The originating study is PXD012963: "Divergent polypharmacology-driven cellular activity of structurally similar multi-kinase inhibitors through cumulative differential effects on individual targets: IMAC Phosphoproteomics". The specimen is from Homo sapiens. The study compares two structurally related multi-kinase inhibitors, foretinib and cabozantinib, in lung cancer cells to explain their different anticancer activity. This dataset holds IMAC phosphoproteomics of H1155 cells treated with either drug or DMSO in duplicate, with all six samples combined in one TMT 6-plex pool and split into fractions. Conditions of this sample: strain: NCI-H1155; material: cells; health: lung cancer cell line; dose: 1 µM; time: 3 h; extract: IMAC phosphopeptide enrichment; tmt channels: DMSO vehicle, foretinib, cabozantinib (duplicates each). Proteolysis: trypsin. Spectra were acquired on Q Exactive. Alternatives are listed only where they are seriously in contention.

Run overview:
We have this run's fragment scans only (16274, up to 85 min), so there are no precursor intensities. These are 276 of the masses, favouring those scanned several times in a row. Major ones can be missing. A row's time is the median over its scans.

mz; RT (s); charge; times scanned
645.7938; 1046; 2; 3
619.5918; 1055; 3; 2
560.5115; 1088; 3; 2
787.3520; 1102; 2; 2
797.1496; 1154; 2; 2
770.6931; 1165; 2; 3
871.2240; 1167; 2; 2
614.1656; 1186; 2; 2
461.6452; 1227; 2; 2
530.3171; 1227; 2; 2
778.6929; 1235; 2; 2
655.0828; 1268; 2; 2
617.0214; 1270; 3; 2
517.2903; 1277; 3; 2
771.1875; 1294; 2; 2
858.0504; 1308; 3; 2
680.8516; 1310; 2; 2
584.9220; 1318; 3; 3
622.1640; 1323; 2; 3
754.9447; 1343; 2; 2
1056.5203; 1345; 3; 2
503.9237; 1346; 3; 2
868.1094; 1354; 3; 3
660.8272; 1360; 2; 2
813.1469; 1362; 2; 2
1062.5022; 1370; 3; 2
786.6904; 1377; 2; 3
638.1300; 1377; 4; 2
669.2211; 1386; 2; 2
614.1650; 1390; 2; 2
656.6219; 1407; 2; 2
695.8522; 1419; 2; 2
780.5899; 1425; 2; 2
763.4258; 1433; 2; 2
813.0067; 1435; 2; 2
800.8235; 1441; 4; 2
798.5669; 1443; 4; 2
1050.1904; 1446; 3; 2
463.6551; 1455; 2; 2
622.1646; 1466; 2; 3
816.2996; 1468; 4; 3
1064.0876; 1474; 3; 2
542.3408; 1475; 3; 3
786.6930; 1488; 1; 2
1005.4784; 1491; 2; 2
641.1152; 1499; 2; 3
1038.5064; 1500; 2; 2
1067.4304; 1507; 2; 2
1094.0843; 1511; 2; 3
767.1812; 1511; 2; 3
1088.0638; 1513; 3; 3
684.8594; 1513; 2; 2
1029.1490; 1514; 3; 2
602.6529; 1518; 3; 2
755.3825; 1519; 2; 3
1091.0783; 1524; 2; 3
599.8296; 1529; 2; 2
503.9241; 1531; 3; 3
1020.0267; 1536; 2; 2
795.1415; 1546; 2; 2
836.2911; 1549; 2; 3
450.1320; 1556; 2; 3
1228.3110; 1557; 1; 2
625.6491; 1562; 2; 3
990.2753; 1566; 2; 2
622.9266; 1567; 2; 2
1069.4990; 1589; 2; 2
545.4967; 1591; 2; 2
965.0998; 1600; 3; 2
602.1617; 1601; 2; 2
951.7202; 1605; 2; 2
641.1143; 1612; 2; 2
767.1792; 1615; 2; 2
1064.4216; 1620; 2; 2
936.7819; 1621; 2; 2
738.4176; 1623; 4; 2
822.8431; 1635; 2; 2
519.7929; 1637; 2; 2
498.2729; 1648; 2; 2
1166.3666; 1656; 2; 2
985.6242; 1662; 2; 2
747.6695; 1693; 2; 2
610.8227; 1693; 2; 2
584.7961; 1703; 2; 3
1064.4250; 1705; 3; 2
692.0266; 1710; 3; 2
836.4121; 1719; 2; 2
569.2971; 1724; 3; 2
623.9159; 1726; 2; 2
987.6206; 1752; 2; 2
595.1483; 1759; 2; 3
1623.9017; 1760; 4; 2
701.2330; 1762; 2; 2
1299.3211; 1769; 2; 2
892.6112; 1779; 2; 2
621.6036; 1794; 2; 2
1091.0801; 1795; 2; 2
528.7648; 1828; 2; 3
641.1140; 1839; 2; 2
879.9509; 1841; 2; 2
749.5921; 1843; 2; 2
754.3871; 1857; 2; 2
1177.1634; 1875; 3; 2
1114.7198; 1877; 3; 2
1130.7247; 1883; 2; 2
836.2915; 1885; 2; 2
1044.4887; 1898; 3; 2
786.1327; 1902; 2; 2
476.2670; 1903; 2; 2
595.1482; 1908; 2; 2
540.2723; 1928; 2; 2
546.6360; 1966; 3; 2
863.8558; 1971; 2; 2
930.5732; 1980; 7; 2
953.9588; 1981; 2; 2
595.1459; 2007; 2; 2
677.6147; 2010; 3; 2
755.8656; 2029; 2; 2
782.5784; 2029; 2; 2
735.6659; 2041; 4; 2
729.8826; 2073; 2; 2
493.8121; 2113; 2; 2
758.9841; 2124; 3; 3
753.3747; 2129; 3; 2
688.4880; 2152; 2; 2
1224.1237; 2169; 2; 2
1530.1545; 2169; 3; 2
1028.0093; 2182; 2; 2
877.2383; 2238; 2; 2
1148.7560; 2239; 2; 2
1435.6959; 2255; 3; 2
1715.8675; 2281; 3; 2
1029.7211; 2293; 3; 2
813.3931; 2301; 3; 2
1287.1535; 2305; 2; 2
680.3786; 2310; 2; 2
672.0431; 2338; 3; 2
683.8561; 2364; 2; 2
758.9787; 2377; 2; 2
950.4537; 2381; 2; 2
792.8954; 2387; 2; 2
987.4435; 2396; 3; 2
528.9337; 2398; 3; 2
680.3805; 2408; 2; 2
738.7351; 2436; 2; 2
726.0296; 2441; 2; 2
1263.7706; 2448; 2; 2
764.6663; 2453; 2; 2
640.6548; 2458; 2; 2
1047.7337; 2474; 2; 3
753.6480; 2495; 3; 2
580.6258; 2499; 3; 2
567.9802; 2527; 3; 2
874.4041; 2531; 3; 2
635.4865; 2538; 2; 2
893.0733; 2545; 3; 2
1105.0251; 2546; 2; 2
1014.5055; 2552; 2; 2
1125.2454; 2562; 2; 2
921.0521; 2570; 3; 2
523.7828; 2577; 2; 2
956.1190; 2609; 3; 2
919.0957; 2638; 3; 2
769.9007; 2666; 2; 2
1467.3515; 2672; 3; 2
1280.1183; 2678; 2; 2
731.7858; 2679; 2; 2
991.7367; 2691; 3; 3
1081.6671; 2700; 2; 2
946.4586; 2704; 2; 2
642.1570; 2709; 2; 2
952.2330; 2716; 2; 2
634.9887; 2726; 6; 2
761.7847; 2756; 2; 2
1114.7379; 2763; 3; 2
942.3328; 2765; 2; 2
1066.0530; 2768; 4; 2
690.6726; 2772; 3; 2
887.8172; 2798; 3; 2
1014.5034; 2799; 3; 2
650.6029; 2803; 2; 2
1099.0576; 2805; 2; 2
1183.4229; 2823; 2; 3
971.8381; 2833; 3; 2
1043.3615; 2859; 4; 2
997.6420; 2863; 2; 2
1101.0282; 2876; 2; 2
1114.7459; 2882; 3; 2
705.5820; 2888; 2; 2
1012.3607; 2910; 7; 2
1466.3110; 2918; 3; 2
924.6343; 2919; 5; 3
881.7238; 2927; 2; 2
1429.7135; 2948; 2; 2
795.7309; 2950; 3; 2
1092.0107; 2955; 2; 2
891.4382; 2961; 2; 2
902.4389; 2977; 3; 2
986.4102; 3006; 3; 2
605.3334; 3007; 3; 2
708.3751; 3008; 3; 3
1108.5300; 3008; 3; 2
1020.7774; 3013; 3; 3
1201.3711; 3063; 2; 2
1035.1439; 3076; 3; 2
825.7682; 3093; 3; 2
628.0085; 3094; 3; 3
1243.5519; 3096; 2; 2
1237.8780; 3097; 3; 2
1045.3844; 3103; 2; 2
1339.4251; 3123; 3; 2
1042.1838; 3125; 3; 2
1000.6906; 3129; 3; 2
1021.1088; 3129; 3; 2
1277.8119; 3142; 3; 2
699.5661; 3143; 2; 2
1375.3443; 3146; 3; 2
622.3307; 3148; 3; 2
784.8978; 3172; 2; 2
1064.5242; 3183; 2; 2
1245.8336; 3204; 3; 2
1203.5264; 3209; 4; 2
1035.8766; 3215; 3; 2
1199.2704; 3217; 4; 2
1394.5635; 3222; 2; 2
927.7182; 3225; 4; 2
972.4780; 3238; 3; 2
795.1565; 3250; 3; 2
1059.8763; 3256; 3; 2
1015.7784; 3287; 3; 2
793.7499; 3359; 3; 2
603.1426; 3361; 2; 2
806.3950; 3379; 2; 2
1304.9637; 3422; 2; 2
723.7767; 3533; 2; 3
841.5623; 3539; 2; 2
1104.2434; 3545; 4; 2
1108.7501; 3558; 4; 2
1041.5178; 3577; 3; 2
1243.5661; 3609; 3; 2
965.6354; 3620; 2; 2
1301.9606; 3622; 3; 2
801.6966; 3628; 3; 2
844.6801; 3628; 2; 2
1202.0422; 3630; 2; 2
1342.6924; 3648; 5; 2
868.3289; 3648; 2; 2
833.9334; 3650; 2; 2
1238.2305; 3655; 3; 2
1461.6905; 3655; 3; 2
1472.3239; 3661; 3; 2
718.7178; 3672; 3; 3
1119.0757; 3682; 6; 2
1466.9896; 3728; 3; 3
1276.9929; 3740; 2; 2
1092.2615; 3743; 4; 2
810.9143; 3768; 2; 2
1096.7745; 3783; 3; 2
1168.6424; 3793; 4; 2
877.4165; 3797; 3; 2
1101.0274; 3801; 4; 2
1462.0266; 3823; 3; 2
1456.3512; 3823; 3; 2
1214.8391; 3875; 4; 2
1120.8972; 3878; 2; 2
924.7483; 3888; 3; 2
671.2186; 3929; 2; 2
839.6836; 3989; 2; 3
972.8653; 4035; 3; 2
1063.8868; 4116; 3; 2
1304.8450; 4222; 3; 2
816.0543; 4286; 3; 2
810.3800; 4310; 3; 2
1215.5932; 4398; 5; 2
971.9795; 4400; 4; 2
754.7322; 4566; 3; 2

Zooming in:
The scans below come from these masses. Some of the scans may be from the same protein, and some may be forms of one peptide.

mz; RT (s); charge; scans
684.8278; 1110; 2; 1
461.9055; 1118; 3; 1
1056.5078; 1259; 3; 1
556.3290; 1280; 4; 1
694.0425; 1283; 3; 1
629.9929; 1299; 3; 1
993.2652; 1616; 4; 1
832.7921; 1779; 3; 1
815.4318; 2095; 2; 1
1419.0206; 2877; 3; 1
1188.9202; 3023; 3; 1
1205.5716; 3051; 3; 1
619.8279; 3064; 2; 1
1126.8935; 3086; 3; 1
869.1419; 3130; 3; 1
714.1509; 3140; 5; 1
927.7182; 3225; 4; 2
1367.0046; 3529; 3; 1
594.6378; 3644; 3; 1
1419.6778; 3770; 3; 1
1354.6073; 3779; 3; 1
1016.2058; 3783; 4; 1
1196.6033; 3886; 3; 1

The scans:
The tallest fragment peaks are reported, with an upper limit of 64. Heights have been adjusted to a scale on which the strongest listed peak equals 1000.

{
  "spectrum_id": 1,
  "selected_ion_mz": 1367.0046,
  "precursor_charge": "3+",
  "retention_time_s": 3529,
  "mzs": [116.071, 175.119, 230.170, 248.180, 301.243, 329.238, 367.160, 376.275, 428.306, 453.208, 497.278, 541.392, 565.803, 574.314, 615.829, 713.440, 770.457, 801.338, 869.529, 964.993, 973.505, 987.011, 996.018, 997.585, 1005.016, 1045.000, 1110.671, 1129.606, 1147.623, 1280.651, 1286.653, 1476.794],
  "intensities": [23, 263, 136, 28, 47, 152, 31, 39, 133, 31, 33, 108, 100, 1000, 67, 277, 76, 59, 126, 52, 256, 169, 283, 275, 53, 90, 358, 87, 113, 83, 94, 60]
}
Peaks accounted for:
| m/z | ion |
|---|---|
| 175.119 | y1+ +R |
| 453.208 | y3+ +YD |
| 497.278 | y8++ |
| 1147.623 | y10+ +PG |
| 574.314 | y10++ |
| 1045.000 | y19++ |
| 329.238 | b1+ +(+229.16)-V |
| 428.306 | b2+ +V |
| 541.392 | b3+ +L |
| 713.440 | b5+ +GD |
| 770.457 | b6+ +G |
| 869.529 | b7+ +V |
| 997.585 | b8+ +Q |
| 1110.671 | b9+ +L |
| 1129.606 | y10-H2O+ |
| 565.803 | y10-NH3++ |
| 615.829 | y11-H3PO4++ |
| 996.018 | y19-H3PO4++ |
| 301.243 | a1+ |
| 367.160 | int. PPGD |
| 230.170 | cleaved tag |
Proposed peptides: {"(+229.16)-VVLGDGVQLPPGDYSTT(+79.97)PGGTLFSTT(+79.97)PGGTRIIYDR at M+2": "low", "(+229.16)-VVLGDGVQLPPGDYS(+79.97)TTPGGTLFSTT(+79.97)PGGTRIIYDR at M+2": "very low", "(+229.16)-VVLGDGVQLPPGDY(+79.97)STTPGGTLFSTT(+79.97)PGGTRIIYDR at M+2": "very low"}
Positional isomers that this scan does not fully resolve.
From: Eukaryotic translation initiation factor 4E-binding protein 1 (EIF4EBP1, Q13541), if the peptide is right

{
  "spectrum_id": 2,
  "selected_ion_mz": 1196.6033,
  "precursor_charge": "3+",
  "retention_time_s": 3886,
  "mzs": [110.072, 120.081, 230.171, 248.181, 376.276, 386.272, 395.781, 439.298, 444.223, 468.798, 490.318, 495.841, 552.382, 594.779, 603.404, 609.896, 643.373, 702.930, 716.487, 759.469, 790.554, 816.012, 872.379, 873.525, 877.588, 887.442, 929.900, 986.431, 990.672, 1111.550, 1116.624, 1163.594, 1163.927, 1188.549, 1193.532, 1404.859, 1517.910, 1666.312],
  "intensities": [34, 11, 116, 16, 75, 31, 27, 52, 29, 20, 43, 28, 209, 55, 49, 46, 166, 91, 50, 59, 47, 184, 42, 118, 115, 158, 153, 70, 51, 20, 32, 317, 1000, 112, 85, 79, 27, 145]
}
Peaks accounted for:
| m/z | ion |
|---|---|
| 376.276 | y1+ +K(+229.16) |
| 790.554 | y3+ +GK(+229.16) |
| 395.781 | y3++ |
| 877.588 | y4+ +S |
| 439.298 | y4++ |
| 990.672 | y5+ +L |
| 495.841 | y5++ |
| 552.382 | y6++ +L |
| 609.896 | y7++ +D |
| 1404.859 | y9+ +GE |
| 702.930 | y9++ |
| 759.469 | y10++ +L |
| 816.012 | y11++ +L |
| 873.525 | y12++ +D |
| 1116.624 | y16++ |
| 386.272 | b1+ +(+229.16)-R |
| 643.373 | b4+ +AAD |
| 887.442 | b6+ +ED |
| 444.223 | b6++ |
| 1188.549 | b8+ +WD |
| 594.779 | b8++ |
| 872.379 | b13-H3PO4++ |
| 929.900 | b14-H3PO4++ |
| 1193.532 | b19-H3PO4++ |
| 230.171 | cleaved tag |
Proposed peptides: {"(+229.16)-RAADEDWDS(+79.97)ELEDDLLGEDLLSGK(+229.16)K(+229.16) at M+1": "high"}
From: RNA-binding protein 33 (RBM33, Q96EV2)

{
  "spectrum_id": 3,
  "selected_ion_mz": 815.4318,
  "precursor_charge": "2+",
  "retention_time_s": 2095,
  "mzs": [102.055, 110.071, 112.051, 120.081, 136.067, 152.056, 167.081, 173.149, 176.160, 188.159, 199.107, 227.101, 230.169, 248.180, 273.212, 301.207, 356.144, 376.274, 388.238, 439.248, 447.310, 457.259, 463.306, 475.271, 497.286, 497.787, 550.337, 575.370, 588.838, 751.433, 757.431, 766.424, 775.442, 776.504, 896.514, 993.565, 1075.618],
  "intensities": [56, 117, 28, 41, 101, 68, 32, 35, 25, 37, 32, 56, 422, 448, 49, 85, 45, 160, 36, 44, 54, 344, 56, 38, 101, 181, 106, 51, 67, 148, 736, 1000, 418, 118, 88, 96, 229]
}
Peaks accounted for:
| m/z | ion |
|---|---|
| 376.274 | y1+ +K(+229.16) |
| 463.306 | y2+ +S |
| 550.337 | y3+ +S |
| 776.504 | y5+ +II |
| 1075.618 | y8+ +PSD |
| 301.207 | b1+ +(+229.16)-A |
| 388.238 | b2+ +S |
| 457.259 | b3-H3PO4+ |
| 273.212 | a1+ |
| 230.169 | cleaved tag |
Proposed peptides: {"(+229.16)-ASS(+79.97)PSDIISSK(+229.16)": "fairly high"}
From: Zinc finger protein 608 (ZNF608, Q9ULD9)

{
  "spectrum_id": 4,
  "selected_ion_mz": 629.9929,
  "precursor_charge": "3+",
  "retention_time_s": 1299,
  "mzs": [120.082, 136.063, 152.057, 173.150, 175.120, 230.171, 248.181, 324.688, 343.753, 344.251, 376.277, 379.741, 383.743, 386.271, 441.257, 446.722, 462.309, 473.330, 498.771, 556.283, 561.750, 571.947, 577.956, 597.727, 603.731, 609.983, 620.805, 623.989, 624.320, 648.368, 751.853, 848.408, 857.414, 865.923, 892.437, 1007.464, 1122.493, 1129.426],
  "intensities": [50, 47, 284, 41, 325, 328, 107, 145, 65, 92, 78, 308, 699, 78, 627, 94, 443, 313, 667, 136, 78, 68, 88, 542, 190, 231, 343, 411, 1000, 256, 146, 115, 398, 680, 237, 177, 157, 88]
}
Peaks accounted for:
| m/z | ion |
|---|---|
| 175.120 | y1+ +R |
| 383.743 | y4++ +K(+229.16)SF |
| 441.257 | y5++ +D |
| 498.771 | y6++ +D |
| 556.283 | y7++ +D |
| 620.805 | y8++ +E |
| 751.853 | y10++ +FD |
| 386.271 | b1+ +(+229.16)-R |
| 648.368 | b3+ +FD |
| 324.688 | b3++ |
| 892.437 | b5+ +ED |
| 446.722 | b5++ |
| 1007.464 | b6+ +D |
| 1122.493 | b7+ +D |
| 561.750 | b7++ |
| 623.989 | precursor-H2O+++ |
| 624.320 | precursor-NH3+++ |
| 120.082 | F immonium |
| 230.171 | cleaved tag |
Proposed peptides: {"(+229.16)-RFDEDDDK(+229.16)SFR": "high"}
From: Liprin-alpha-1 (PPFIA1, Q13136)

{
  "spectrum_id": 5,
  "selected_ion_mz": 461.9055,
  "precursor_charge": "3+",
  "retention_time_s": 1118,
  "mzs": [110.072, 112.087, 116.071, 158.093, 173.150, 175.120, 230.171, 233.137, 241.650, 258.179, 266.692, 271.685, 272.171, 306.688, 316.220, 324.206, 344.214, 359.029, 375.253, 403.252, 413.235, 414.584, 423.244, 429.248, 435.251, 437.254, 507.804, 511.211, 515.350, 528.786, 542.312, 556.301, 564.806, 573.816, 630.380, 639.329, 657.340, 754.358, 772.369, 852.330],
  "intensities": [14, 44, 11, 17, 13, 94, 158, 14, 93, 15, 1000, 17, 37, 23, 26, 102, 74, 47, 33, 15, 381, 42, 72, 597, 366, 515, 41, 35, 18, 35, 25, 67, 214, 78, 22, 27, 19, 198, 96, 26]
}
Peaks accounted for:
| m/z | ion |
|---|---|
| 175.120 | y1+ +R |
| 266.692 | y2++ +K(+229.16) |
| 324.206 | y3++ +D |
| 437.254 | y5++ +PE |
| 344.214 | b1+ +(+229.16)-N |
| 511.211 | b2+ +S(+79.97) |
| 852.330 | b5+ +PED |
| 158.093 | y1-NH3+ |
| 515.350 | y2-NH3+ |
| 258.179 | y2-NH3++ |
| 630.380 | y3-NH3+ |
| 413.235 | b2-H3PO4+ |
| 639.329 | b4-H3PO4+ |
| 754.358 | b5-H3PO4+ |
| 316.220 | a1+ |
| 429.248 | precursor-H3PO4+++ |
| 112.087 | R-NH3 immonium |
| 230.171 | cleaved tag |
Proposed peptides: {"(+229.16)-NS(+79.97)PEDK(+229.16)R": "high"}
From: Eukaryotic translation initiation factor 4E-binding protein 1 (EIF4EBP1, Q13541)

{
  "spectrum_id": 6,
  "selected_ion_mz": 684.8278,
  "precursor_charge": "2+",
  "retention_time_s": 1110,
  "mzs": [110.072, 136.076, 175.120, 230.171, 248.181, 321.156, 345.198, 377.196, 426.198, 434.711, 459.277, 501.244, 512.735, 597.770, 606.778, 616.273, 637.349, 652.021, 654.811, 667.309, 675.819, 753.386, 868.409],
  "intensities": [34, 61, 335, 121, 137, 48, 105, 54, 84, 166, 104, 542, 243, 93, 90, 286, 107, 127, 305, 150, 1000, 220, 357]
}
Peaks accounted for:
| m/z | ion |
|---|---|
| 175.120 | y1+ +R |
| 501.244 | y3+ +YY |
| 616.273 | y4+ +D |
| 512.735 | y7++ +RHD |
| 345.198 | b1+ +(+229.16)-D |
| 753.386 | b4+ +RHD |
| 377.196 | b4++ |
| 868.409 | b5+ +D |
| 434.711 | b5++ |
| 597.770 | b7++ +YY |
| 321.156 | y2-NH3+ |
| 426.198 | b5-NH3++ |
| 675.819 | precursor-H2O++ |
| 110.072 | H immonium |
| 136.076 | Y immonium |
| 230.171 | cleaved tag |
Proposed peptides: {"(+229.16)-DRHDDYYR": "fairly high"}
From: Cleavage and polyadenylation specificity factor subunit 6 (CPSF6, Q16630)

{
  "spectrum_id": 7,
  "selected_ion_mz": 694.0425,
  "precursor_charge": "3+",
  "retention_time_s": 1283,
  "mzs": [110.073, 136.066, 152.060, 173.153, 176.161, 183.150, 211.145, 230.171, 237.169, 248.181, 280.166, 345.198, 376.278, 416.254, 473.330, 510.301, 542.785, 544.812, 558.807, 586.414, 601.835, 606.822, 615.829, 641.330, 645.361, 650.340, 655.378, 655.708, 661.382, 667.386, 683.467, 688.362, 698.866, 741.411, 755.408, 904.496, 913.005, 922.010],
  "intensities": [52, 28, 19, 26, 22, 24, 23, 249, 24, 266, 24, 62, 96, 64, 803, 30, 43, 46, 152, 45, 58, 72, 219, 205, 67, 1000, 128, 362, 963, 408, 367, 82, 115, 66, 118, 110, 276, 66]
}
Peaks accounted for:
| m/z | ion |
|---|---|
| 376.278 | y1+ +K(+229.16) |
| 473.330 | y2+ +P |
| 237.169 | y2++ |
| 586.414 | y3+ +L |
| 683.467 | y4+ +P |
| 345.198 | b1+ +(+229.16)-D |
| 416.254 | b3++ +K(+229.16)E |
| 558.807 | b6++ +NGN |
| 615.829 | b7++ +N |
| 606.822 | b7-H2O++ |
| 650.340 | b8-H3PO4++ |
| 698.866 | b9-H3PO4++ |
| 755.408 | b10-H3PO4++ |
| 661.382 | precursor-H3PO4+++ |
| 688.362 | precursor-NH3+++ |
| 183.150 | int. PL-CO |
| 211.145 | int. PL |
| 230.171 | cleaved tag |
Proposed peptides: {"(+229.16)-DK(+229.16)ENGNNS(+79.97)PLPK(+229.16)": "high"}
From: Protein FAM117B (FAM117B, Q6P1L5)

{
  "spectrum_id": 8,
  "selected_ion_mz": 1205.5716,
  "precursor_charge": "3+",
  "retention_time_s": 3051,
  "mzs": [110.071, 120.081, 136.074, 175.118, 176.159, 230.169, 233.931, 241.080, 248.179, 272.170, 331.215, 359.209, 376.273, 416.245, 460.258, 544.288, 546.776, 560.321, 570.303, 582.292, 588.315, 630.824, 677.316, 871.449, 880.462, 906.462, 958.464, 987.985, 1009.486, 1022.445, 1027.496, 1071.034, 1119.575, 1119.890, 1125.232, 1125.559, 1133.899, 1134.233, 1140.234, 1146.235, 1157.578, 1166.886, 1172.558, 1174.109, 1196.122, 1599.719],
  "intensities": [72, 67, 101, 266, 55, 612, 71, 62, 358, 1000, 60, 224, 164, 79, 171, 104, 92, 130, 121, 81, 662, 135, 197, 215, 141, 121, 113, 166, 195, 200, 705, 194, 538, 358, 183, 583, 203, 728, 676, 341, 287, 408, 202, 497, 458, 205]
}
Peaks accounted for:
| m/z | ion |
|---|---|
| 175.118 | y1+ +R |
| 272.170 | y2+ +P |
| 1022.445 | y9+ |
| 359.209 | b1+ +(+229.16)-E |
| 460.258 | b2+ +T |
| 588.315 | b3+ +Q |
| 871.449 | b5+ +PW |
| 958.464 | b6+ +S |
| 1196.122 | y21-H3PO4++ |
| 570.303 | b3-H2O+ |
| 1027.496 | b7-H3PO4+ |
| 906.462 | b13-H3PO4++ |
| 987.985 | b14-H3PO4++ |
| 331.215 | a1+ |
| 560.321 | a3+ |
| 1172.558 | precursor-H3PO4+++ |
| 136.074 | Y immonium |
| 230.169 | cleaved tag |
Proposed peptides: {"(+229.16)-ETQPWSS(+79.97)PK(+229.16)GSEGYLAATYPTVGQTS(+79.97)PR at M+1": "medium", "(+229.16)-ETQPWS(+79.97)SPK(+229.16)GSEGYLAATYPTVGQTS(+79.97)PR at M+1": "very low", "(+229.16)-ETQPWSS(+79.97)PK(+229.16)GSEGYLAATYPTVGQT(+79.97)SPR at M+1": "very low"}
Positional isomers that this scan does not fully resolve.
From: Neurofibromin (NF1, P21359)

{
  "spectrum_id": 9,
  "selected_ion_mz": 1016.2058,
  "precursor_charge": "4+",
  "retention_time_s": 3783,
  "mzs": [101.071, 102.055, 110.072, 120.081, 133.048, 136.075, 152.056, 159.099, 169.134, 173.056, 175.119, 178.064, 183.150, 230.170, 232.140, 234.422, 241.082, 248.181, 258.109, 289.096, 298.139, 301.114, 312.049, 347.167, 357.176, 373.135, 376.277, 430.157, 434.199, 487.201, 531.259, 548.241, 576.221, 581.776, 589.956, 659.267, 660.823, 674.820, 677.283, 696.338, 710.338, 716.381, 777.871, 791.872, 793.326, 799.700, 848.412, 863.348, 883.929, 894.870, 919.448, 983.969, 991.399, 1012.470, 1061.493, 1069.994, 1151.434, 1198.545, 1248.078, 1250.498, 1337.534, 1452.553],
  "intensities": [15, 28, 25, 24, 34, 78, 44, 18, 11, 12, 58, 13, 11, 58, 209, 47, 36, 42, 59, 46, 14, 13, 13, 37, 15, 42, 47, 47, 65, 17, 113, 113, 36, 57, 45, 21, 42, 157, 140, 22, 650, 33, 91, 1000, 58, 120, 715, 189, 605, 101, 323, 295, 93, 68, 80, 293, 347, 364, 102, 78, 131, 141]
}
Peaks accounted for:
| m/z | ion |
|---|---|
| 175.119 | y1+ +R |
| 232.140 | y2+ +G |
| 347.167 | y3+ +D |
| 434.199 | y4+ +S |
| 548.241 | y5+ +N |
| 677.283 | y6+ +E |
| 863.348 | y8+ +AD |
| 991.399 | y9+ +Q |
| 1151.434 | y10+ +C(+57.02) |
| 576.221 | y10++ |
| 1250.498 | y11+ +V |
| 1337.534 | y12+ +S |
| 1452.553 | y13+ +D |
| 716.381 | b4+ |
| 1061.493 | b7+ +ETD |
| 531.259 | b7++ |
| 581.776 | b8++ +T |
| 674.820 | b9++ +W |
| 710.338 | b10++ +A |
| 791.872 | b11++ +Y |
| 848.412 | b12++ +I |
| 883.929 | b13++ +A |
| 919.448 | b14++ +A |
| 983.969 | b15++ +E |
| 1012.470 | b16++ +G |
| 1069.994 | b17++ +D |
| 1198.545 | b19++ +QE |
| 1248.078 | b20++ +V |
| 659.267 | y6-H2O+ |
| 487.201 | y9-H2O++ |
| 173.056 | int. GD |
| 258.109 | int. QE |
| 289.096 | int. C(+57.02)Q |
| 301.114 | int. GDQ |
| 357.176 | int. QEV |
| 373.135 | int. DQE |
| 430.157 | int. EGDQ |
| 101.071 | Q immonium |
| 102.055 | E immonium |
| 136.075 | Y immonium |
| 230.170 | cleaved tag |
Proposed peptides: {"(+229.16)-NTRDETDTWAYIAAEGDQEVLDSVC(+57.02)QADENSDGR at M+2": "high"}
From: M-phase phosphoprotein 8 (MPHOSPH8, Q99549)

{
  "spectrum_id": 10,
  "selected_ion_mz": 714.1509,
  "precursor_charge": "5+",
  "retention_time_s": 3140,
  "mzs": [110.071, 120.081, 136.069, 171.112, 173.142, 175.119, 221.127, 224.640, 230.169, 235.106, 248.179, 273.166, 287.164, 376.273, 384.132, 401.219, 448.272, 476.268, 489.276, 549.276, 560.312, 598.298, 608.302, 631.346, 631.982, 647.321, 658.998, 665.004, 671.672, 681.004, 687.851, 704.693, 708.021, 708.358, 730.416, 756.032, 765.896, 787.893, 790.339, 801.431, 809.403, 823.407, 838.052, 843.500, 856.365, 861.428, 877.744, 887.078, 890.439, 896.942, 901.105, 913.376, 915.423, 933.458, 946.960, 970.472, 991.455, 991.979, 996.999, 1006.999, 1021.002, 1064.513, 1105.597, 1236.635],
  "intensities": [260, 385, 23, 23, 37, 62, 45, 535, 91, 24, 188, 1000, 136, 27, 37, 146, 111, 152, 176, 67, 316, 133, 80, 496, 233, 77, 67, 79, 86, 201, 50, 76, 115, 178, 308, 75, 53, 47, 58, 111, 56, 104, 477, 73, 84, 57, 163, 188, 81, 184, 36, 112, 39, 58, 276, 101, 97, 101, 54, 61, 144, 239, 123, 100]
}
Peaks accounted for:
| m/z | ion |
|---|---|
| 175.119 | y1+ +R |
| 489.276 | y4+ +SNL |
| 560.312 | y5+ +A |
| 631.346 | y6+ +A |
| 730.416 | y7+ +V |
| 843.500 | y8+ +I |
| 1105.597 | y10+ +DF |
| 1236.635 | y11+ +M |
| 861.428 | y15++ |
| 476.268 | b2-CH4SO+ |
| 801.431 | b5-CH4SO+ |
| 384.132 | int. HMD |
| 110.071 | H immonium |
| 120.081 | F immonium |
| 230.169 | cleaved tag |
Proposed peptides: {"(+229.16)-M(+15.99)YPIDFEK(+229.16)DDDSNFHMDFIVAASNLR at M+2": "fairly high"}
From: Ubiquitin-like modifier-activating enzyme 1 (UBA1, P22314)

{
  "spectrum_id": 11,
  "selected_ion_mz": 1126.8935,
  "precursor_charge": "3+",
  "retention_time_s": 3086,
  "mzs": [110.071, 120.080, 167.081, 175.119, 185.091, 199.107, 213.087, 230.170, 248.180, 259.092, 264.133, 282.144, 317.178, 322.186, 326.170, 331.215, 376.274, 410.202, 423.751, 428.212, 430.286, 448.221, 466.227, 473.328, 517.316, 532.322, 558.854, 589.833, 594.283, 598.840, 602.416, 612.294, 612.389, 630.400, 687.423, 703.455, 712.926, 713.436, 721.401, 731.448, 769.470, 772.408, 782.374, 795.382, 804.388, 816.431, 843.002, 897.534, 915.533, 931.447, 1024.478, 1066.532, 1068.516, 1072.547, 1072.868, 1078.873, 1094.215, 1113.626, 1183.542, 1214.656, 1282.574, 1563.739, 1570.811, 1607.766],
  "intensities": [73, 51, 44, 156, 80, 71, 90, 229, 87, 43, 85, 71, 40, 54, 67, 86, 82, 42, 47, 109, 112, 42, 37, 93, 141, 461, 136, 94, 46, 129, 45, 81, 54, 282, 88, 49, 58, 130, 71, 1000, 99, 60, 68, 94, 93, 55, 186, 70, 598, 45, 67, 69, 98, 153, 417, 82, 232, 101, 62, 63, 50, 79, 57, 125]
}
Peaks accounted for:
| m/z | ion |
|---|---|
| 175.119 | y1+ +R |
| 322.186 | y2+ +F |
| 532.322 | y4+ +PL |
| 331.215 | b1+ +(+229.16)-T |
| 430.286 | b2+ +V |
| 517.316 | b3+ +S |
| 630.400 | b4+ +L |
| 731.448 | b5+ +T |
| 915.533 | b7+ +PS |
| 1113.626 | b9+ +PT |
| 816.431 | y7-H3PO4+ |
| 1068.516 | y9-H3PO4+ |
| 1183.542 | y10-H3PO4+ |
| 1607.766 | y14-H3PO4+ |
| 804.388 | y14-H3PO4++ |
| 612.389 | b4-H2O+ |
| 713.436 | b5-H2O+ |
| 703.455 | a5+ |
| 167.081 | int. PS-H2O |
| 185.091 | int. PS |
| 199.107 | int. TP |
| 213.087 | int. PD |
| 264.133 | int. PSP-H2O |
| 282.144 | int. PSP |
| 326.170 | int. PDL |
| 428.212 | int. PTTQ |
| 612.294 | int. PSPTTQ |
| 110.071 | H immonium |
| 120.080 | F immonium |
| 230.170 | cleaved tag |
Proposed peptides: {"(+229.16)-TVSLTPSPTTQVETPDLVDHDNTS(+79.97)PLFR at M+2": "fairly high", "(+229.16)-TVSLTPSPTTQVETPDLVDHDNT(+79.97)SPLFR at M+2": "very low"}
Positional isomers that this scan does not fully resolve.
From: Tyrosine-protein phosphatase non-receptor type 12 (PTPN12, Q05209)

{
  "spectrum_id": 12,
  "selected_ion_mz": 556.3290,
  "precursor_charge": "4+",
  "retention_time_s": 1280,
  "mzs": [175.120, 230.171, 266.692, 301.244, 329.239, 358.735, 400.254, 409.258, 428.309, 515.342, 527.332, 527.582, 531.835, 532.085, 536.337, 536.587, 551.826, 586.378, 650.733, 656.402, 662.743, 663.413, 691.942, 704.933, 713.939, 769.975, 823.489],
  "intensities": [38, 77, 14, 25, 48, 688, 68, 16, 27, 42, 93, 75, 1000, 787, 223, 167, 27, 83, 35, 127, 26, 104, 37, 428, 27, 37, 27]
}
Peaks accounted for:
| m/z | ion |
|---|---|
| 175.120 | y1+ +R |
| 266.692 | y2++ +K(+229.16) |
| 358.735 | y4++ +PS |
| 329.239 | b1+ +(+229.16)-V |
| 428.309 | b2+ +V |
| 515.342 | b3+ +S |
| 586.378 | b4+ +A |
| 663.413 | b9++ |
| 400.254 | y5-H3PO4++ |
| 769.975 | y10-H3PO4++ |
| 704.933 | b10-H3PO4++ |
| 301.244 | a1+ |
| 531.835 | precursor-H3PO4++++ |
| 551.826 | precursor-H2O++++ |
| 230.171 | cleaved tag |
| 532.085 | precursor-H3PO4++++ M+1 |
Proposed peptides: {"(+229.16)-VVSAPVGK(+229.16)ET(+79.97)PSK(+229.16)R": "fairly high", "(+229.16)-VVSAPVGK(+229.16)ETPS(+79.97)K(+229.16)R": "very low"}
Positional isomers that this scan does not fully resolve.
From: Origin recognition complex subunit 2 (ORC2, Q13416)

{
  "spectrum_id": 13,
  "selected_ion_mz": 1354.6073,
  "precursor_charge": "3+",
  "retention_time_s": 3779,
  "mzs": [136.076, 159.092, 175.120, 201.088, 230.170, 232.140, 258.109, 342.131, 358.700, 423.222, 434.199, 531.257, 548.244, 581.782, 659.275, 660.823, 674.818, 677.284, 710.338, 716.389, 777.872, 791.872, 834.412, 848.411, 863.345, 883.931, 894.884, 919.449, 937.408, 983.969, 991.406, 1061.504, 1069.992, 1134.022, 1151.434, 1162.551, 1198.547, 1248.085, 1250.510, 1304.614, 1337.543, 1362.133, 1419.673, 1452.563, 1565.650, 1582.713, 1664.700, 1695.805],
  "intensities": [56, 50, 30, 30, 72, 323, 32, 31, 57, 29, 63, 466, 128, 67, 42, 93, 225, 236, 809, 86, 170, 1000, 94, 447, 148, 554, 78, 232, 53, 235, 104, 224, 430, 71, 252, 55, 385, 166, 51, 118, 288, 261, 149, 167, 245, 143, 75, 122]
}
Peaks accounted for:
| m/z | ion |
|---|---|
| 175.120 | y1+ +R |
| 232.140 | y2+ +G |
| 434.199 | y4+ +SD |
| 548.244 | y5+ +N |
| 677.284 | y6+ +E |
| 863.345 | y8+ +AD |
| 991.406 | y9+ +Q |
| 1151.434 | y10+ +C(+57.02) |
| 1250.510 | y11+ +V |
| 1337.543 | y12+ +S |
| 1452.563 | y13+ +D |
| 1565.650 | y14+ +L |
| 1664.700 | y15+ +V |
| 716.389 | b4+ |
| 358.700 | b4++ |
| 423.222 | b5++ +E |
| 1061.504 | b7+ +TD |
| 531.257 | b7++ |
| 1162.551 | b8+ +T |
| 581.782 | b8++ |
| 674.818 | b9++ +W |
| 1419.673 | b10+ +A |
| 710.338 | b10++ |
| 1582.713 | b11+ +Y |
| 791.872 | b11++ |
| 1695.805 | b12+ +I |
| 848.411 | b12++ |
| 883.931 | b13++ +A |
| 919.449 | b14++ +A |
| 983.969 | b15++ +E |
| 1069.992 | b17++ +GD |
| 1134.022 | b18++ +Q |
| 1198.547 | b19++ +E |
| 1248.085 | b20++ +V |
| 1304.614 | b21++ +L |
| 1362.133 | b22++ +D |
| 659.275 | y6-H2O+ |
| 201.088 | int. AE |
| 258.109 | int. QE |
| 136.076 | Y immonium |
| 159.092 | W immonium |
| 230.170 | cleaved tag |
Proposed peptides: {"(+229.16)-NTRDETDTWAYIAAEGDQEVLDSVC(+57.02)QADENSDGR at M+2": "high"}
From: M-phase phosphoprotein 8 (MPHOSPH8, Q99549)

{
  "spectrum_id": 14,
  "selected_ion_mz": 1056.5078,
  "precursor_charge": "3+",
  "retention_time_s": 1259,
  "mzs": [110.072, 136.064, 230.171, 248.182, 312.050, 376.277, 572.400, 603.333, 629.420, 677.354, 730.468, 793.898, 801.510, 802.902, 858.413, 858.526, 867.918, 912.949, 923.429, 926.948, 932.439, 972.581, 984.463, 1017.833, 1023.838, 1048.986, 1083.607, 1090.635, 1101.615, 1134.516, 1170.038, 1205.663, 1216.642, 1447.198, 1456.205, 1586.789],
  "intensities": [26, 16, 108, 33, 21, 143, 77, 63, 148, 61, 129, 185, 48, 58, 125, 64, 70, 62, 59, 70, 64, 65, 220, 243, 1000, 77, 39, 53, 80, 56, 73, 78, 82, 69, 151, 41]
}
Peaks accounted for:
| m/z | ion |
|---|---|
| 376.277 | y1+ +K(+229.16) |
| 572.400 | y3+ +PV |
| 629.420 | y4+ +G |
| 730.468 | y5+ +T |
| 801.510 | y6+ +A |
| 858.526 | y7+ +G |
| 1101.615 | y9+ +EN |
| 1216.642 | y10+ +D |
| 677.354 | y11++ +H |
| 867.918 | y14++ +HDE |
| 932.439 | y15++ +E |
| 1083.607 | y9-H2O+ |
| 923.429 | y15-H2O++ |
| 1090.635 | b6-H3PO4+ |
| 1205.663 | b7-H3PO4+ |
| 603.333 | b7-H3PO4++ |
| 1586.789 | b10-H3PO4+ |
| 793.898 | b10-H3PO4++ |
| 858.413 | b11-H3PO4++ |
| 926.948 | b12-H3PO4++ |
| 984.463 | b13-H3PO4++ |
| 1048.986 | b14-H3PO4++ |
| 1134.516 | b16-H3PO4++ |
| 1170.038 | b17-H3PO4++ |
| 110.072 | H immonium |
| 230.171 | cleaved tag |
Proposed peptides: {"(+229.16)-TK(+229.16)FAS(+79.97)DDEHDEHDENGATGPVK(+229.16) at M+1": "low", "(+229.16)-T(+79.97)K(+229.16)FASDDEHDEHDENGATGPVK(+229.16) at M+1": "low"}
Positional isomers that this scan does not fully resolve.
From: Lupus La protein (SSB, P05455)

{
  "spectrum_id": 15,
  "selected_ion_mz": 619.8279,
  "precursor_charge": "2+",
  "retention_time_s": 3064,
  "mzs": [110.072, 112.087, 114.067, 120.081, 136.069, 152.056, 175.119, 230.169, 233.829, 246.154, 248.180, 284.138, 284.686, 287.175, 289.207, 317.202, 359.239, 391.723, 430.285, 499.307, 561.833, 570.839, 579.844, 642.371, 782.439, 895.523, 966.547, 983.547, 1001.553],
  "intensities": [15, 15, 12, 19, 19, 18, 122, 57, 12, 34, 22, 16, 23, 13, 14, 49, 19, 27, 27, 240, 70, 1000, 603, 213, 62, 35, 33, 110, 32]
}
Peaks accounted for:
| m/z | ion |
|---|---|
| 175.119 | y1+ +R |
| 246.154 | y2+ +A |
| 359.239 | y3+ +L |
| 642.371 | y5+ +PW |
| 317.202 | b1+ +(+229.16)-S |
| 430.285 | b2+ +I |
| 499.307 | b3-H3PO4+ |
| 782.439 | b5-H3PO4+ |
| 895.523 | b6-H3PO4+ |
| 289.207 | a1+ |
| 570.839 | precursor-H3PO4++ |
| 284.138 | int. PW |
| 112.087 | R-NH3 immonium |
| 230.169 | cleaved tag |
Proposed peptides: {"(+229.16)-SIS(+79.97)PWLAR": "high"}
From: Zinc finger and BTB domain-containing protein 46 (ZBTB46, Q86UZ6)

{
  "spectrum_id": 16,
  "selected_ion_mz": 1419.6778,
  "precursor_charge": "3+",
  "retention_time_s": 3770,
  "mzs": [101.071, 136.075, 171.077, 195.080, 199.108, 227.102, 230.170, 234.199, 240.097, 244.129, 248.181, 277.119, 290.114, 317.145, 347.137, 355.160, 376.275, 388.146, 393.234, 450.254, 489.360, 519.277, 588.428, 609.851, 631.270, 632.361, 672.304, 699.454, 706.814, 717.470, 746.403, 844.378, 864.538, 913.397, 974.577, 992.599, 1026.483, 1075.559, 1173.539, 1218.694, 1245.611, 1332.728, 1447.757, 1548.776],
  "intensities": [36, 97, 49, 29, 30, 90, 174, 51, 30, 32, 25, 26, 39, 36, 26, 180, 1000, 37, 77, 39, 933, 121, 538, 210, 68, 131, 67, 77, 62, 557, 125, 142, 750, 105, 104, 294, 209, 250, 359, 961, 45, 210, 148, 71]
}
Peaks accounted for:
| m/z | ion |
|---|---|
| 376.275 | y1+ +K(+229.16) |
| 489.360 | y2+ +L |
| 588.428 | y3+ +V |
| 717.470 | y4+ +E |
| 864.538 | y5+ +F |
| 992.599 | y6+ +Q |
| 1218.694 | y8+ +PE |
| 609.851 | y8++ |
| 1332.728 | y9+ +N |
| 1447.757 | y10+ +D |
| 393.234 | b1+ +(+229.16)-Y |
| 450.254 | b2+ +G |
| 844.378 | b5+ +S(+79.97)LN |
| 1173.539 | b8+ +SLE |
| 699.454 | y4-H2O+ |
| 519.277 | b3-H3PO4+ |
| 632.361 | b4-H3PO4+ |
| 746.403 | b5-H3PO4+ |
| 913.397 | b6-H2O+ |
| 1026.483 | b7-H2O+ |
| 1075.559 | b8-H3PO4+ |
| 199.108 | int. PE-CO |
| 227.102 | int. PE |
| 277.119 | int. FE |
| 317.145 | int. STQ |
| 355.160 | int. PEQ |
| 388.146 | int. GTDN |
| 631.270 | int. PEQFE |
| 101.071 | Q immonium |
| 136.075 | Y immonium |
| 230.170 | cleaved tag |
Proposed peptides: {"(+229.16)-YGS(+79.97)LNSLESTSSSGIGSYSTQM(+15.99)SGTDNPEQFEVLK(+229.16) at M+2": "fairly high"}
From: Brefeldin A-inhibited guanine nucleotide-exchange protein 1 (ARFGEF1, Q9Y6D6)

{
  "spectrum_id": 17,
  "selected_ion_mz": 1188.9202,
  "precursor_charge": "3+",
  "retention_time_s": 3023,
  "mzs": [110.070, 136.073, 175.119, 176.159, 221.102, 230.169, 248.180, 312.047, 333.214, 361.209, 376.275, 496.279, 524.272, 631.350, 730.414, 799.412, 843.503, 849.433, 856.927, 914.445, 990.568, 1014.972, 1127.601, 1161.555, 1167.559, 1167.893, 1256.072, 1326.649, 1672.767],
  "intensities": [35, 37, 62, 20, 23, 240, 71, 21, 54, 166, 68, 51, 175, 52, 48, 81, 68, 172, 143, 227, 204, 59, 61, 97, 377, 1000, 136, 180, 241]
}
Peaks accounted for:
| m/z | ion |
|---|---|
| 175.119 | y1+ +R |
| 631.350 | y6+ |
| 730.414 | y7+ +V |
| 843.503 | y8+ +I |
| 990.568 | y9+ +F |
| 361.209 | b1+ +(+229.16)-M |
| 524.272 | b2+ +Y |
| 849.433 | b5+ +PID |
| 799.412 | b9++ |
| 856.927 | b10++ +D |
| 914.445 | b11++ +D |
| 1014.972 | b13++ +SN |
| 333.214 | a1+ |
| 496.279 | a2+ |
| 110.070 | H immonium |
| 136.073 | Y immonium |
| 230.169 | cleaved tag |
Proposed peptides: {"(+229.16)-MYPIDFEK(+229.16)DDDSNFHM(+15.99)DFIVAASNLR": "fairly high"}
From: Ubiquitin-like modifier-activating enzyme 1 (UBA1, P22314)

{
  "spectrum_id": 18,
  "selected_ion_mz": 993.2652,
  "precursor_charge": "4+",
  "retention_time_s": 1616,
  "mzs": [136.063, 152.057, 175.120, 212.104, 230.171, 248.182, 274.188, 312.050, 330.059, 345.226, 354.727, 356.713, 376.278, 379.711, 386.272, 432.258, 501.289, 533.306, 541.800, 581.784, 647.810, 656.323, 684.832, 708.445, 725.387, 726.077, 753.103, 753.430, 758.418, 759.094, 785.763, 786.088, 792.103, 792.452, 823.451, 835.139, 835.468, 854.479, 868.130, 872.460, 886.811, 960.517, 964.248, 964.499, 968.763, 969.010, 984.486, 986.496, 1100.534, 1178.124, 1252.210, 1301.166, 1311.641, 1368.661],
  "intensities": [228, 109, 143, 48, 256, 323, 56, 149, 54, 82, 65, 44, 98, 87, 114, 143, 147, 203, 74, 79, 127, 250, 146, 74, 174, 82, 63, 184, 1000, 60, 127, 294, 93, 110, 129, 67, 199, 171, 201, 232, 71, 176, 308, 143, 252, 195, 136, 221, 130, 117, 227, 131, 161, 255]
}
Peaks accounted for:
| m/z | ion |
|---|---|
| 175.120 | y1+ +R |
| 274.188 | y2+ +V |
| 345.226 | y3+ +A |
| 432.258 | y4+ +S |
| 533.306 | y5+ +T |
| 758.418 | y7+ +PQ |
| 379.711 | y7++ |
| 872.460 | y8+ +N |
| 986.496 | y9+ +N |
| 1100.534 | y10+ +N |
| 1311.641 | y12+ +PN |
| 656.323 | y12++ |
| 1368.661 | y13+ +G |
| 684.832 | y13++ |
| 386.272 | b1+ +(+229.16)-R |
| 886.811 | b20+++ |
| 647.810 | y12-NH3++ |
| 708.445 | b4-H3PO4+ |
| 354.727 | b4-H3PO4++ |
| 1178.124 | b17-H2O++ |
| 1252.210 | b19-H3PO4++ |
| 212.104 | int. PN |
| 230.171 | cleaved tag |
Proposed peptides: {"(+229.16)-RPRS(+79.97)PGSNSK(+229.16)VPEIEVTVEGPNNNNPQTSAVR at M+1": "low", "(+229.16)-RPRS(+79.97)PGSN(+0.98)SK(+229.16)VPEIEVTVEGPNNNNPQTSAVR": "very low"}
The extra dalton could be deamidation or an isotope peak.
From: General transcription factor II-I (GTF2I, P78347)

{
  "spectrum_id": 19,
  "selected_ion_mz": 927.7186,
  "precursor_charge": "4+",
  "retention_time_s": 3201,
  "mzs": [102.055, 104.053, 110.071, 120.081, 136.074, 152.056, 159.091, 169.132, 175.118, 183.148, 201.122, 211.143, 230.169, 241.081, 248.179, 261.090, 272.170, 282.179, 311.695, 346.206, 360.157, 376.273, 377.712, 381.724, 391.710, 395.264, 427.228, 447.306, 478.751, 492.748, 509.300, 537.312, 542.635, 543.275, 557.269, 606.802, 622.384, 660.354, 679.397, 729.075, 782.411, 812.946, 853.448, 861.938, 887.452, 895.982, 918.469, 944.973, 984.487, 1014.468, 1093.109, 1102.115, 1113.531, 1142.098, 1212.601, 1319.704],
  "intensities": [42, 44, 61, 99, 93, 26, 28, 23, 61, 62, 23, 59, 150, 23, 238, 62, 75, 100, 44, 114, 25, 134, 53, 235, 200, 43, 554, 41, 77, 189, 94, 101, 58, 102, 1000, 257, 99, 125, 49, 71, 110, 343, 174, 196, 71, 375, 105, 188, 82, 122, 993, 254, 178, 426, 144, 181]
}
Peaks accounted for:
| m/z | ion |
|---|---|
| 175.118 | y1+ +R |
| 861.938 | y12++ |
| 509.300 | b3+ +(+229.16)-HAA |
| 622.384 | b4+ +L |
| 311.695 | b4++ |
| 782.411 | b5+ +C(+57.02) |
| 391.710 | b5++ |
| 853.448 | b6+ +A |
| 427.228 | b6++ |
| 984.487 | b7+ +M |
| 492.748 | b7++ |
| 1113.531 | b8+ +E |
| 557.269 | b8++ |
| 1212.601 | b9+ +V |
| 606.802 | b9++ |
| 812.946 | y12-H3PO4++ |
| 944.973 | y14-H3PO4++ |
| 1142.098 | y18-H3PO4++ |
| 183.148 | int. LP-CO |
| 201.122 | int. LS |
| 211.143 | int. LP |
| 261.090 | int. ME |
| 282.179 | int. PLA |
| 360.157 | int. MEV |
| 395.264 | int. LPLA |
| 102.055 | E immonium |
| 104.053 | M immonium |
| 110.071 | H immonium |
| 230.169 | cleaved tag |
Proposed peptides: {"(+229.16)-HAALC(+57.02)AMEVLPLALPS(+79.97)PPRQLSES(+79.97)EK(+229.16)SR at M+2": "very low", "(+229.16)-HAALC(+57.02)AMEVLPLALPS(+79.97)PPRQLSESEK(+229.16)S(+79.97)R at M+2": "very low", "(+229.16)-HAALC(+57.02)AMEVLPLALPS(+79.97)PPRQLS(+79.97)ESEK(+229.16)SR at M+2": "very low"}
Positional isomers that this scan does not fully resolve.
From: ATPase family AAA domain-containing protein 2B (ATAD2B, Q9ULI0)

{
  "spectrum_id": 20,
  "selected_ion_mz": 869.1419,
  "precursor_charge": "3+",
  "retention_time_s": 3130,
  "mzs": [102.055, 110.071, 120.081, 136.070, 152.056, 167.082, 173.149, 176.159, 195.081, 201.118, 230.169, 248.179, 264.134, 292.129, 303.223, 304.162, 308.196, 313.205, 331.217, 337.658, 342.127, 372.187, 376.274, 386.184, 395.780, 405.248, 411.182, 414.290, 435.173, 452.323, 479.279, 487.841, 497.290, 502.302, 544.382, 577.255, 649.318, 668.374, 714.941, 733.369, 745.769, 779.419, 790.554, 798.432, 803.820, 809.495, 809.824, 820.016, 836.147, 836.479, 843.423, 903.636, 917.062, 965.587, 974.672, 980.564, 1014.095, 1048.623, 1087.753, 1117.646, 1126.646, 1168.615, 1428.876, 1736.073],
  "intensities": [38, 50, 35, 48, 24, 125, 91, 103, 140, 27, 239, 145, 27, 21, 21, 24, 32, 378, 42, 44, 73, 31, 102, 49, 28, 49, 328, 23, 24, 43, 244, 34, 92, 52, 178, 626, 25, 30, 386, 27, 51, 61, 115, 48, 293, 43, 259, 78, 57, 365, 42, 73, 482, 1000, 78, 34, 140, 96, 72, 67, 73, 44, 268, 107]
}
Peaks accounted for:
| m/z | ion |
|---|---|
| 376.274 | y1+ +K(+229.16) |
| 790.554 | y3+ +GK(+229.16) |
| 395.780 | y3++ |
| 903.636 | y4+ +L |
| 452.323 | y4++ |
| 974.672 | y5+ +A |
| 487.841 | y5++ |
| 1087.753 | y6+ +I |
| 544.382 | y6++ |
| 1428.876 | y9+ +PED |
| 714.941 | y9++ |
| 820.016 | y11++ +PI |
| 1736.073 | y12+ +P |
| 917.062 | y13++ +P |
| 965.587 | y14++ +P |
| 411.182 | b1+ +(+229.16)-T(+79.97) |
| 1048.623 | y16-H3PO4++ |
| 577.255 | b3-H3PO4+ |
| 836.147 | precursor-H3PO4+++ |
| 308.196 | int. PPI |
| 342.127 | int. PED |
| 405.248 | int. PPPI |
| 502.302 | int. PPPPI |
| 649.318 | int. PPIPED |
| 102.055 | E immonium |
| 230.169 | cleaved tag |
| 836.479 | precursor-H3PO4+++ M+1 |
Proposed peptides: {"(+229.16)-T(+79.97)PS(+79.97)PPPPIPEDIALGK(+229.16)K(+229.16) at M+1": "high"}
From: Zinc finger CCCH domain-containing protein 13 (ZC3H13, Q5T200)

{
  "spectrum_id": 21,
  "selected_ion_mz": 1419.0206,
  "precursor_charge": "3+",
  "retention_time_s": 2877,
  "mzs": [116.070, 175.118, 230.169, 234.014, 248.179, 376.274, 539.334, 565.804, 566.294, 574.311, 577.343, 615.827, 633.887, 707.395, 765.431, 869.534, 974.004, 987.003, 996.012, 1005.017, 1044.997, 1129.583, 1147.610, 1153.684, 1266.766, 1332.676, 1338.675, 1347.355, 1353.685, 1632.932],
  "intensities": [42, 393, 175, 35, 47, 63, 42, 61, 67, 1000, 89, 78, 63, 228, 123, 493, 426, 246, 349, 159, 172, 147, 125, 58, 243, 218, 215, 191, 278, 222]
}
Peaks accounted for:
| m/z | ion |
|---|---|
| 175.118 | y1+ +R |
| 566.294 | y4+ +IYD |
| 1147.610 | y10+ |
| 574.311 | y10++ |
| 1044.997 | y19++ |
| 869.534 | b6+ |
| 1153.684 | b9+ +GVQ |
| 577.343 | b9++ |
| 1266.766 | b10+ +L |
| 633.887 | b10++ |
| 1632.932 | b14+ |
| 565.804 | y10-NH3++ |
| 615.827 | y11-H3PO4++ |
| 996.012 | y19-H3PO4++ |
| 230.169 | cleaved tag |
Proposed peptides: {"(+229.16)-RVVLGDGVQLPPGDYSTT(+79.97)PGGTLFSTT(+79.97)PGGTRIIYDR at M+2": "very low", "(+229.16)-RVVLGDGVQLPPGDYS(+79.97)TT(+79.97)PGGTLFSTTPGGTRIIYDR at M+2": "very low", "(+229.16)-RVVLGDGVQLPPGDYS(+79.97)TTPGGTLFSTT(+79.97)PGGTRIIYDR at M+2": "very low"}
Positional isomers that this scan does not fully resolve.
From: Eukaryotic translation initiation factor 4E-binding protein 1 (EIF4EBP1, Q13541), if the peptide is right

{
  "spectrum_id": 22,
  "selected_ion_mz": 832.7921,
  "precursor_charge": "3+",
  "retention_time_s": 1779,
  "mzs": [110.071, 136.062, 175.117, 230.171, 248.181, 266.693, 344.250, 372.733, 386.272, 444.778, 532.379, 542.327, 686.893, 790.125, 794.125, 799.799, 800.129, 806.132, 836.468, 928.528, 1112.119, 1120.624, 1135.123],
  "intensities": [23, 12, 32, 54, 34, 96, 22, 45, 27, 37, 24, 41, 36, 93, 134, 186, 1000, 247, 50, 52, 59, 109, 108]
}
Peaks accounted for:
| m/z | ion |
|---|---|
| 175.117 | y1+ +R |
| 532.379 | y2+ +K(+229.16) |
| 266.693 | y2++ |
| 444.778 | y5++ +VQE |
| 686.893 | y9++ |
| 836.468 | y12++ +GIE |
| 928.528 | y14++ +AI |
| 386.272 | b1+ +(+229.16)-R |
| 542.327 | b3-H3PO4+ |
| 799.799 | precursor-H3PO4+++ |
| 230.171 | cleaved tag |
| 800.129 | precursor-H3PO4+++ M+1 |
Proposed peptides: {"(+229.16)-RSS(+79.97)AIGIENIQEVQEK(+229.16)R at M+1": "low", "(+229.16)-RS(+79.97)SAIGIENIQEVQEK(+229.16)R at M+1": "very low"}
Positional isomers that this scan does not fully resolve.
From: Rap1 GTPase-activating protein 1 (RAP1GAP, P47736)

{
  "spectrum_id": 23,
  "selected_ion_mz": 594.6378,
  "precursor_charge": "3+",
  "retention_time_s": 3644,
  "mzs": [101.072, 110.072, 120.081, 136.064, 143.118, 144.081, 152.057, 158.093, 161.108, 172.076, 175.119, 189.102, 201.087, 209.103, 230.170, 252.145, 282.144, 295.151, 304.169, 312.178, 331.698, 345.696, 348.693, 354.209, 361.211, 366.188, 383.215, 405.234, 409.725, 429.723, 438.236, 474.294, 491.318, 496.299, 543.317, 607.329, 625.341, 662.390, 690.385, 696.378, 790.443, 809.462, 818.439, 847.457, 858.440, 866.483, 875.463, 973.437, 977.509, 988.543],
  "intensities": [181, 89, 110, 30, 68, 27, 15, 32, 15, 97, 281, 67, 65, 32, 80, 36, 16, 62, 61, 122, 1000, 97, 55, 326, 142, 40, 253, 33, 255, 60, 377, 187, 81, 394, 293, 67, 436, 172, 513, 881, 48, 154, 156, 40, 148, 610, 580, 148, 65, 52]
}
Peaks accounted for:
| m/z | ion |
|---|---|
| 175.119 | y1+ +R |
| 312.178 | y2+ +H |
| 383.215 | y3+ +A |
| 496.299 | y4+ +L |
| 625.341 | y5+ +E |
| 696.378 | y6+ +A |
| 348.693 | y6++ |
| 809.462 | y7+ +L |
| 405.234 | y7++ |
| 866.483 | y8+ +G |
| 361.211 | b1+ +(+229.16)-M |
| 474.294 | b2+ +L |
| 973.437 | b6+ |
| 158.093 | y1-NH3+ |
| 295.151 | y2-NH3+ |
| 366.188 | y3-NH3+ |
| 607.329 | y5-H2O+ |
| 304.169 | y5-H2O++ |
| 977.509 | y9-NH3+ |
| 543.317 | b3-H3PO4+ |
| 690.385 | b4-H3PO4+ |
| 818.439 | b5-H3PO4+ |
| 875.463 | b6-H3PO4+ |
| 988.543 | b7-H3PO4+ |
| 201.087 | int. AE |
| 209.103 | int. AH |
| 101.072 | Q immonium |
| 110.072 | H immonium |
| 120.081 | F immonium |
| 230.170 | cleaved tag |
Proposed peptides: {"(+229.16)-MLS(+79.97)FQGLAELAHR": "high"}
From: UDP-N-acetylglucosamine--peptide N-acetylglucosaminyltransferase 110 kDa subunit (OGT, O15294)

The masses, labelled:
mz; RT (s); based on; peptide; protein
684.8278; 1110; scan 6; (+229.16)-DRHDDYYR; CPSF6
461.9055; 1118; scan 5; (+229.16)-NS(+79.97)PEDK(+229.16)R; EIF4EBP1
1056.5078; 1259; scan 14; (+229.16)-TK(+229.16)FAS(+79.97)DDEHDEHDENGATGPVK(+229.16) at M+1 (site uncertain); SSB
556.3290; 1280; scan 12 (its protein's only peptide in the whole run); (+229.16)-VVSAPVGK(+229.16)ET(+79.97)PSK(+229.16)R (site uncertain); ORC2 (rests on one peptide)
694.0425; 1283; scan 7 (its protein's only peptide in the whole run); (+229.16)-DK(+229.16)ENGNNS(+79.97)PLPK(+229.16); FAM117B (rests on one peptide)
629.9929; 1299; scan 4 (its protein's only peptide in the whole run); (+229.16)-RFDEDDDK(+229.16)SFR; PPFIA1 (rests on one peptide)
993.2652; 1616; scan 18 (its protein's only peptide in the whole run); (+229.16)-RPRS(+79.97)PGSNSK(+229.16)VPEIEVTVEGPNNNNPQTSAVR at M+1 (uncertain); GTF2I (rests on one peptide)
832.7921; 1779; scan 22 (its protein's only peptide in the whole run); (+229.16)-RSS(+79.97)AIGIENIQEVQEK(+229.16)R at M+1 (site uncertain); RAP1GAP (rests on one peptide)
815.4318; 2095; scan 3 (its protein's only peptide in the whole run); (+229.16)-ASS(+79.97)PSDIISSK(+229.16); ZNF608 (rests on one peptide)
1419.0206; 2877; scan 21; (+229.16)-RVVLGDGVQLPPGDYSTT(+79.97)PGGTLFSTT(+79.97)PGGTRIIYDR at M+2 (only a guess); EIF4EBP1, if the peptide is right
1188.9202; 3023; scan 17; (+229.16)-MYPIDFEK(+229.16)DDDSNFHM(+15.99)DFIVAASNLR; UBA1
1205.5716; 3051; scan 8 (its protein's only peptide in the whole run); (+229.16)-ETQPWSS(+79.97)PK(+229.16)GSEGYLAATYPTVGQTS(+79.97)PR at M+1 (site uncertain); NF1 (rests on one peptide)
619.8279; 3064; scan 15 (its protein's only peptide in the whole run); (+229.16)-SIS(+79.97)PWLAR; ZBTB46 (rests on one peptide)
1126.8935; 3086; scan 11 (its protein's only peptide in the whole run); (+229.16)-TVSLTPSPTTQVETPDLVDHDNTS(+79.97)PLFR at M+2 (site uncertain); PTPN12 (rests on one peptide)
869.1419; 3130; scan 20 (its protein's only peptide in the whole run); (+229.16)-T(+79.97)PS(+79.97)PPPPIPEDIALGK(+229.16)K(+229.16) at M+1; ZC3H13 (rests on one peptide)
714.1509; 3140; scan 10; (+229.16)-M(+15.99)YPIDFEK(+229.16)DDDSNFHMDFIVAASNLR at M+2; UBA1
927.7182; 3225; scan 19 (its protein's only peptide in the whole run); (+229.16)-HAALC(+57.02)AMEVLPLALPS(+79.97)PPRQLSES(+79.97)EK(+229.16)SR at M+2 (site uncertain); ATAD2B (rests on one peptide)
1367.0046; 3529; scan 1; (+229.16)-VVLGDGVQLPPGDYSTT(+79.97)PGGTLFSTT(+79.97)PGGTRIIYDR at M+2 (uncertain); EIF4EBP1, if the peptide is right
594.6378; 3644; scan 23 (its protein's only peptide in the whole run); (+229.16)-MLS(+79.97)FQGLAELAHR; OGT (rests on one peptide)
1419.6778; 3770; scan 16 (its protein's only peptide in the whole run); (+229.16)-YGS(+79.97)LNSLESTSSSGIGSYSTQM(+15.99)SGTDNPEQFEVLK(+229.16) at M+2; ARFGEF1 (rests on one peptide)
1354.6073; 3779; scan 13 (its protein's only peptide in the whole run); (+229.16)-NTRDETDTWAYIAAEGDQEVLDSVC(+57.02)QADENSDGR at M+2; MPHOSPH8 (rests on one peptide)
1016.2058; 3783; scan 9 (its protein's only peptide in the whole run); (+229.16)-NTRDETDTWAYIAAEGDQEVLDSVC(+57.02)QADENSDGR at M+2; MPHOSPH8 (rests on one peptide)
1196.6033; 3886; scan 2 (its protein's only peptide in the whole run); (+229.16)-RAADEDWDS(+79.97)ELEDDLLGEDLLSGK(+229.16)K(+229.16) at M+1; RBM33 (rests on one peptide)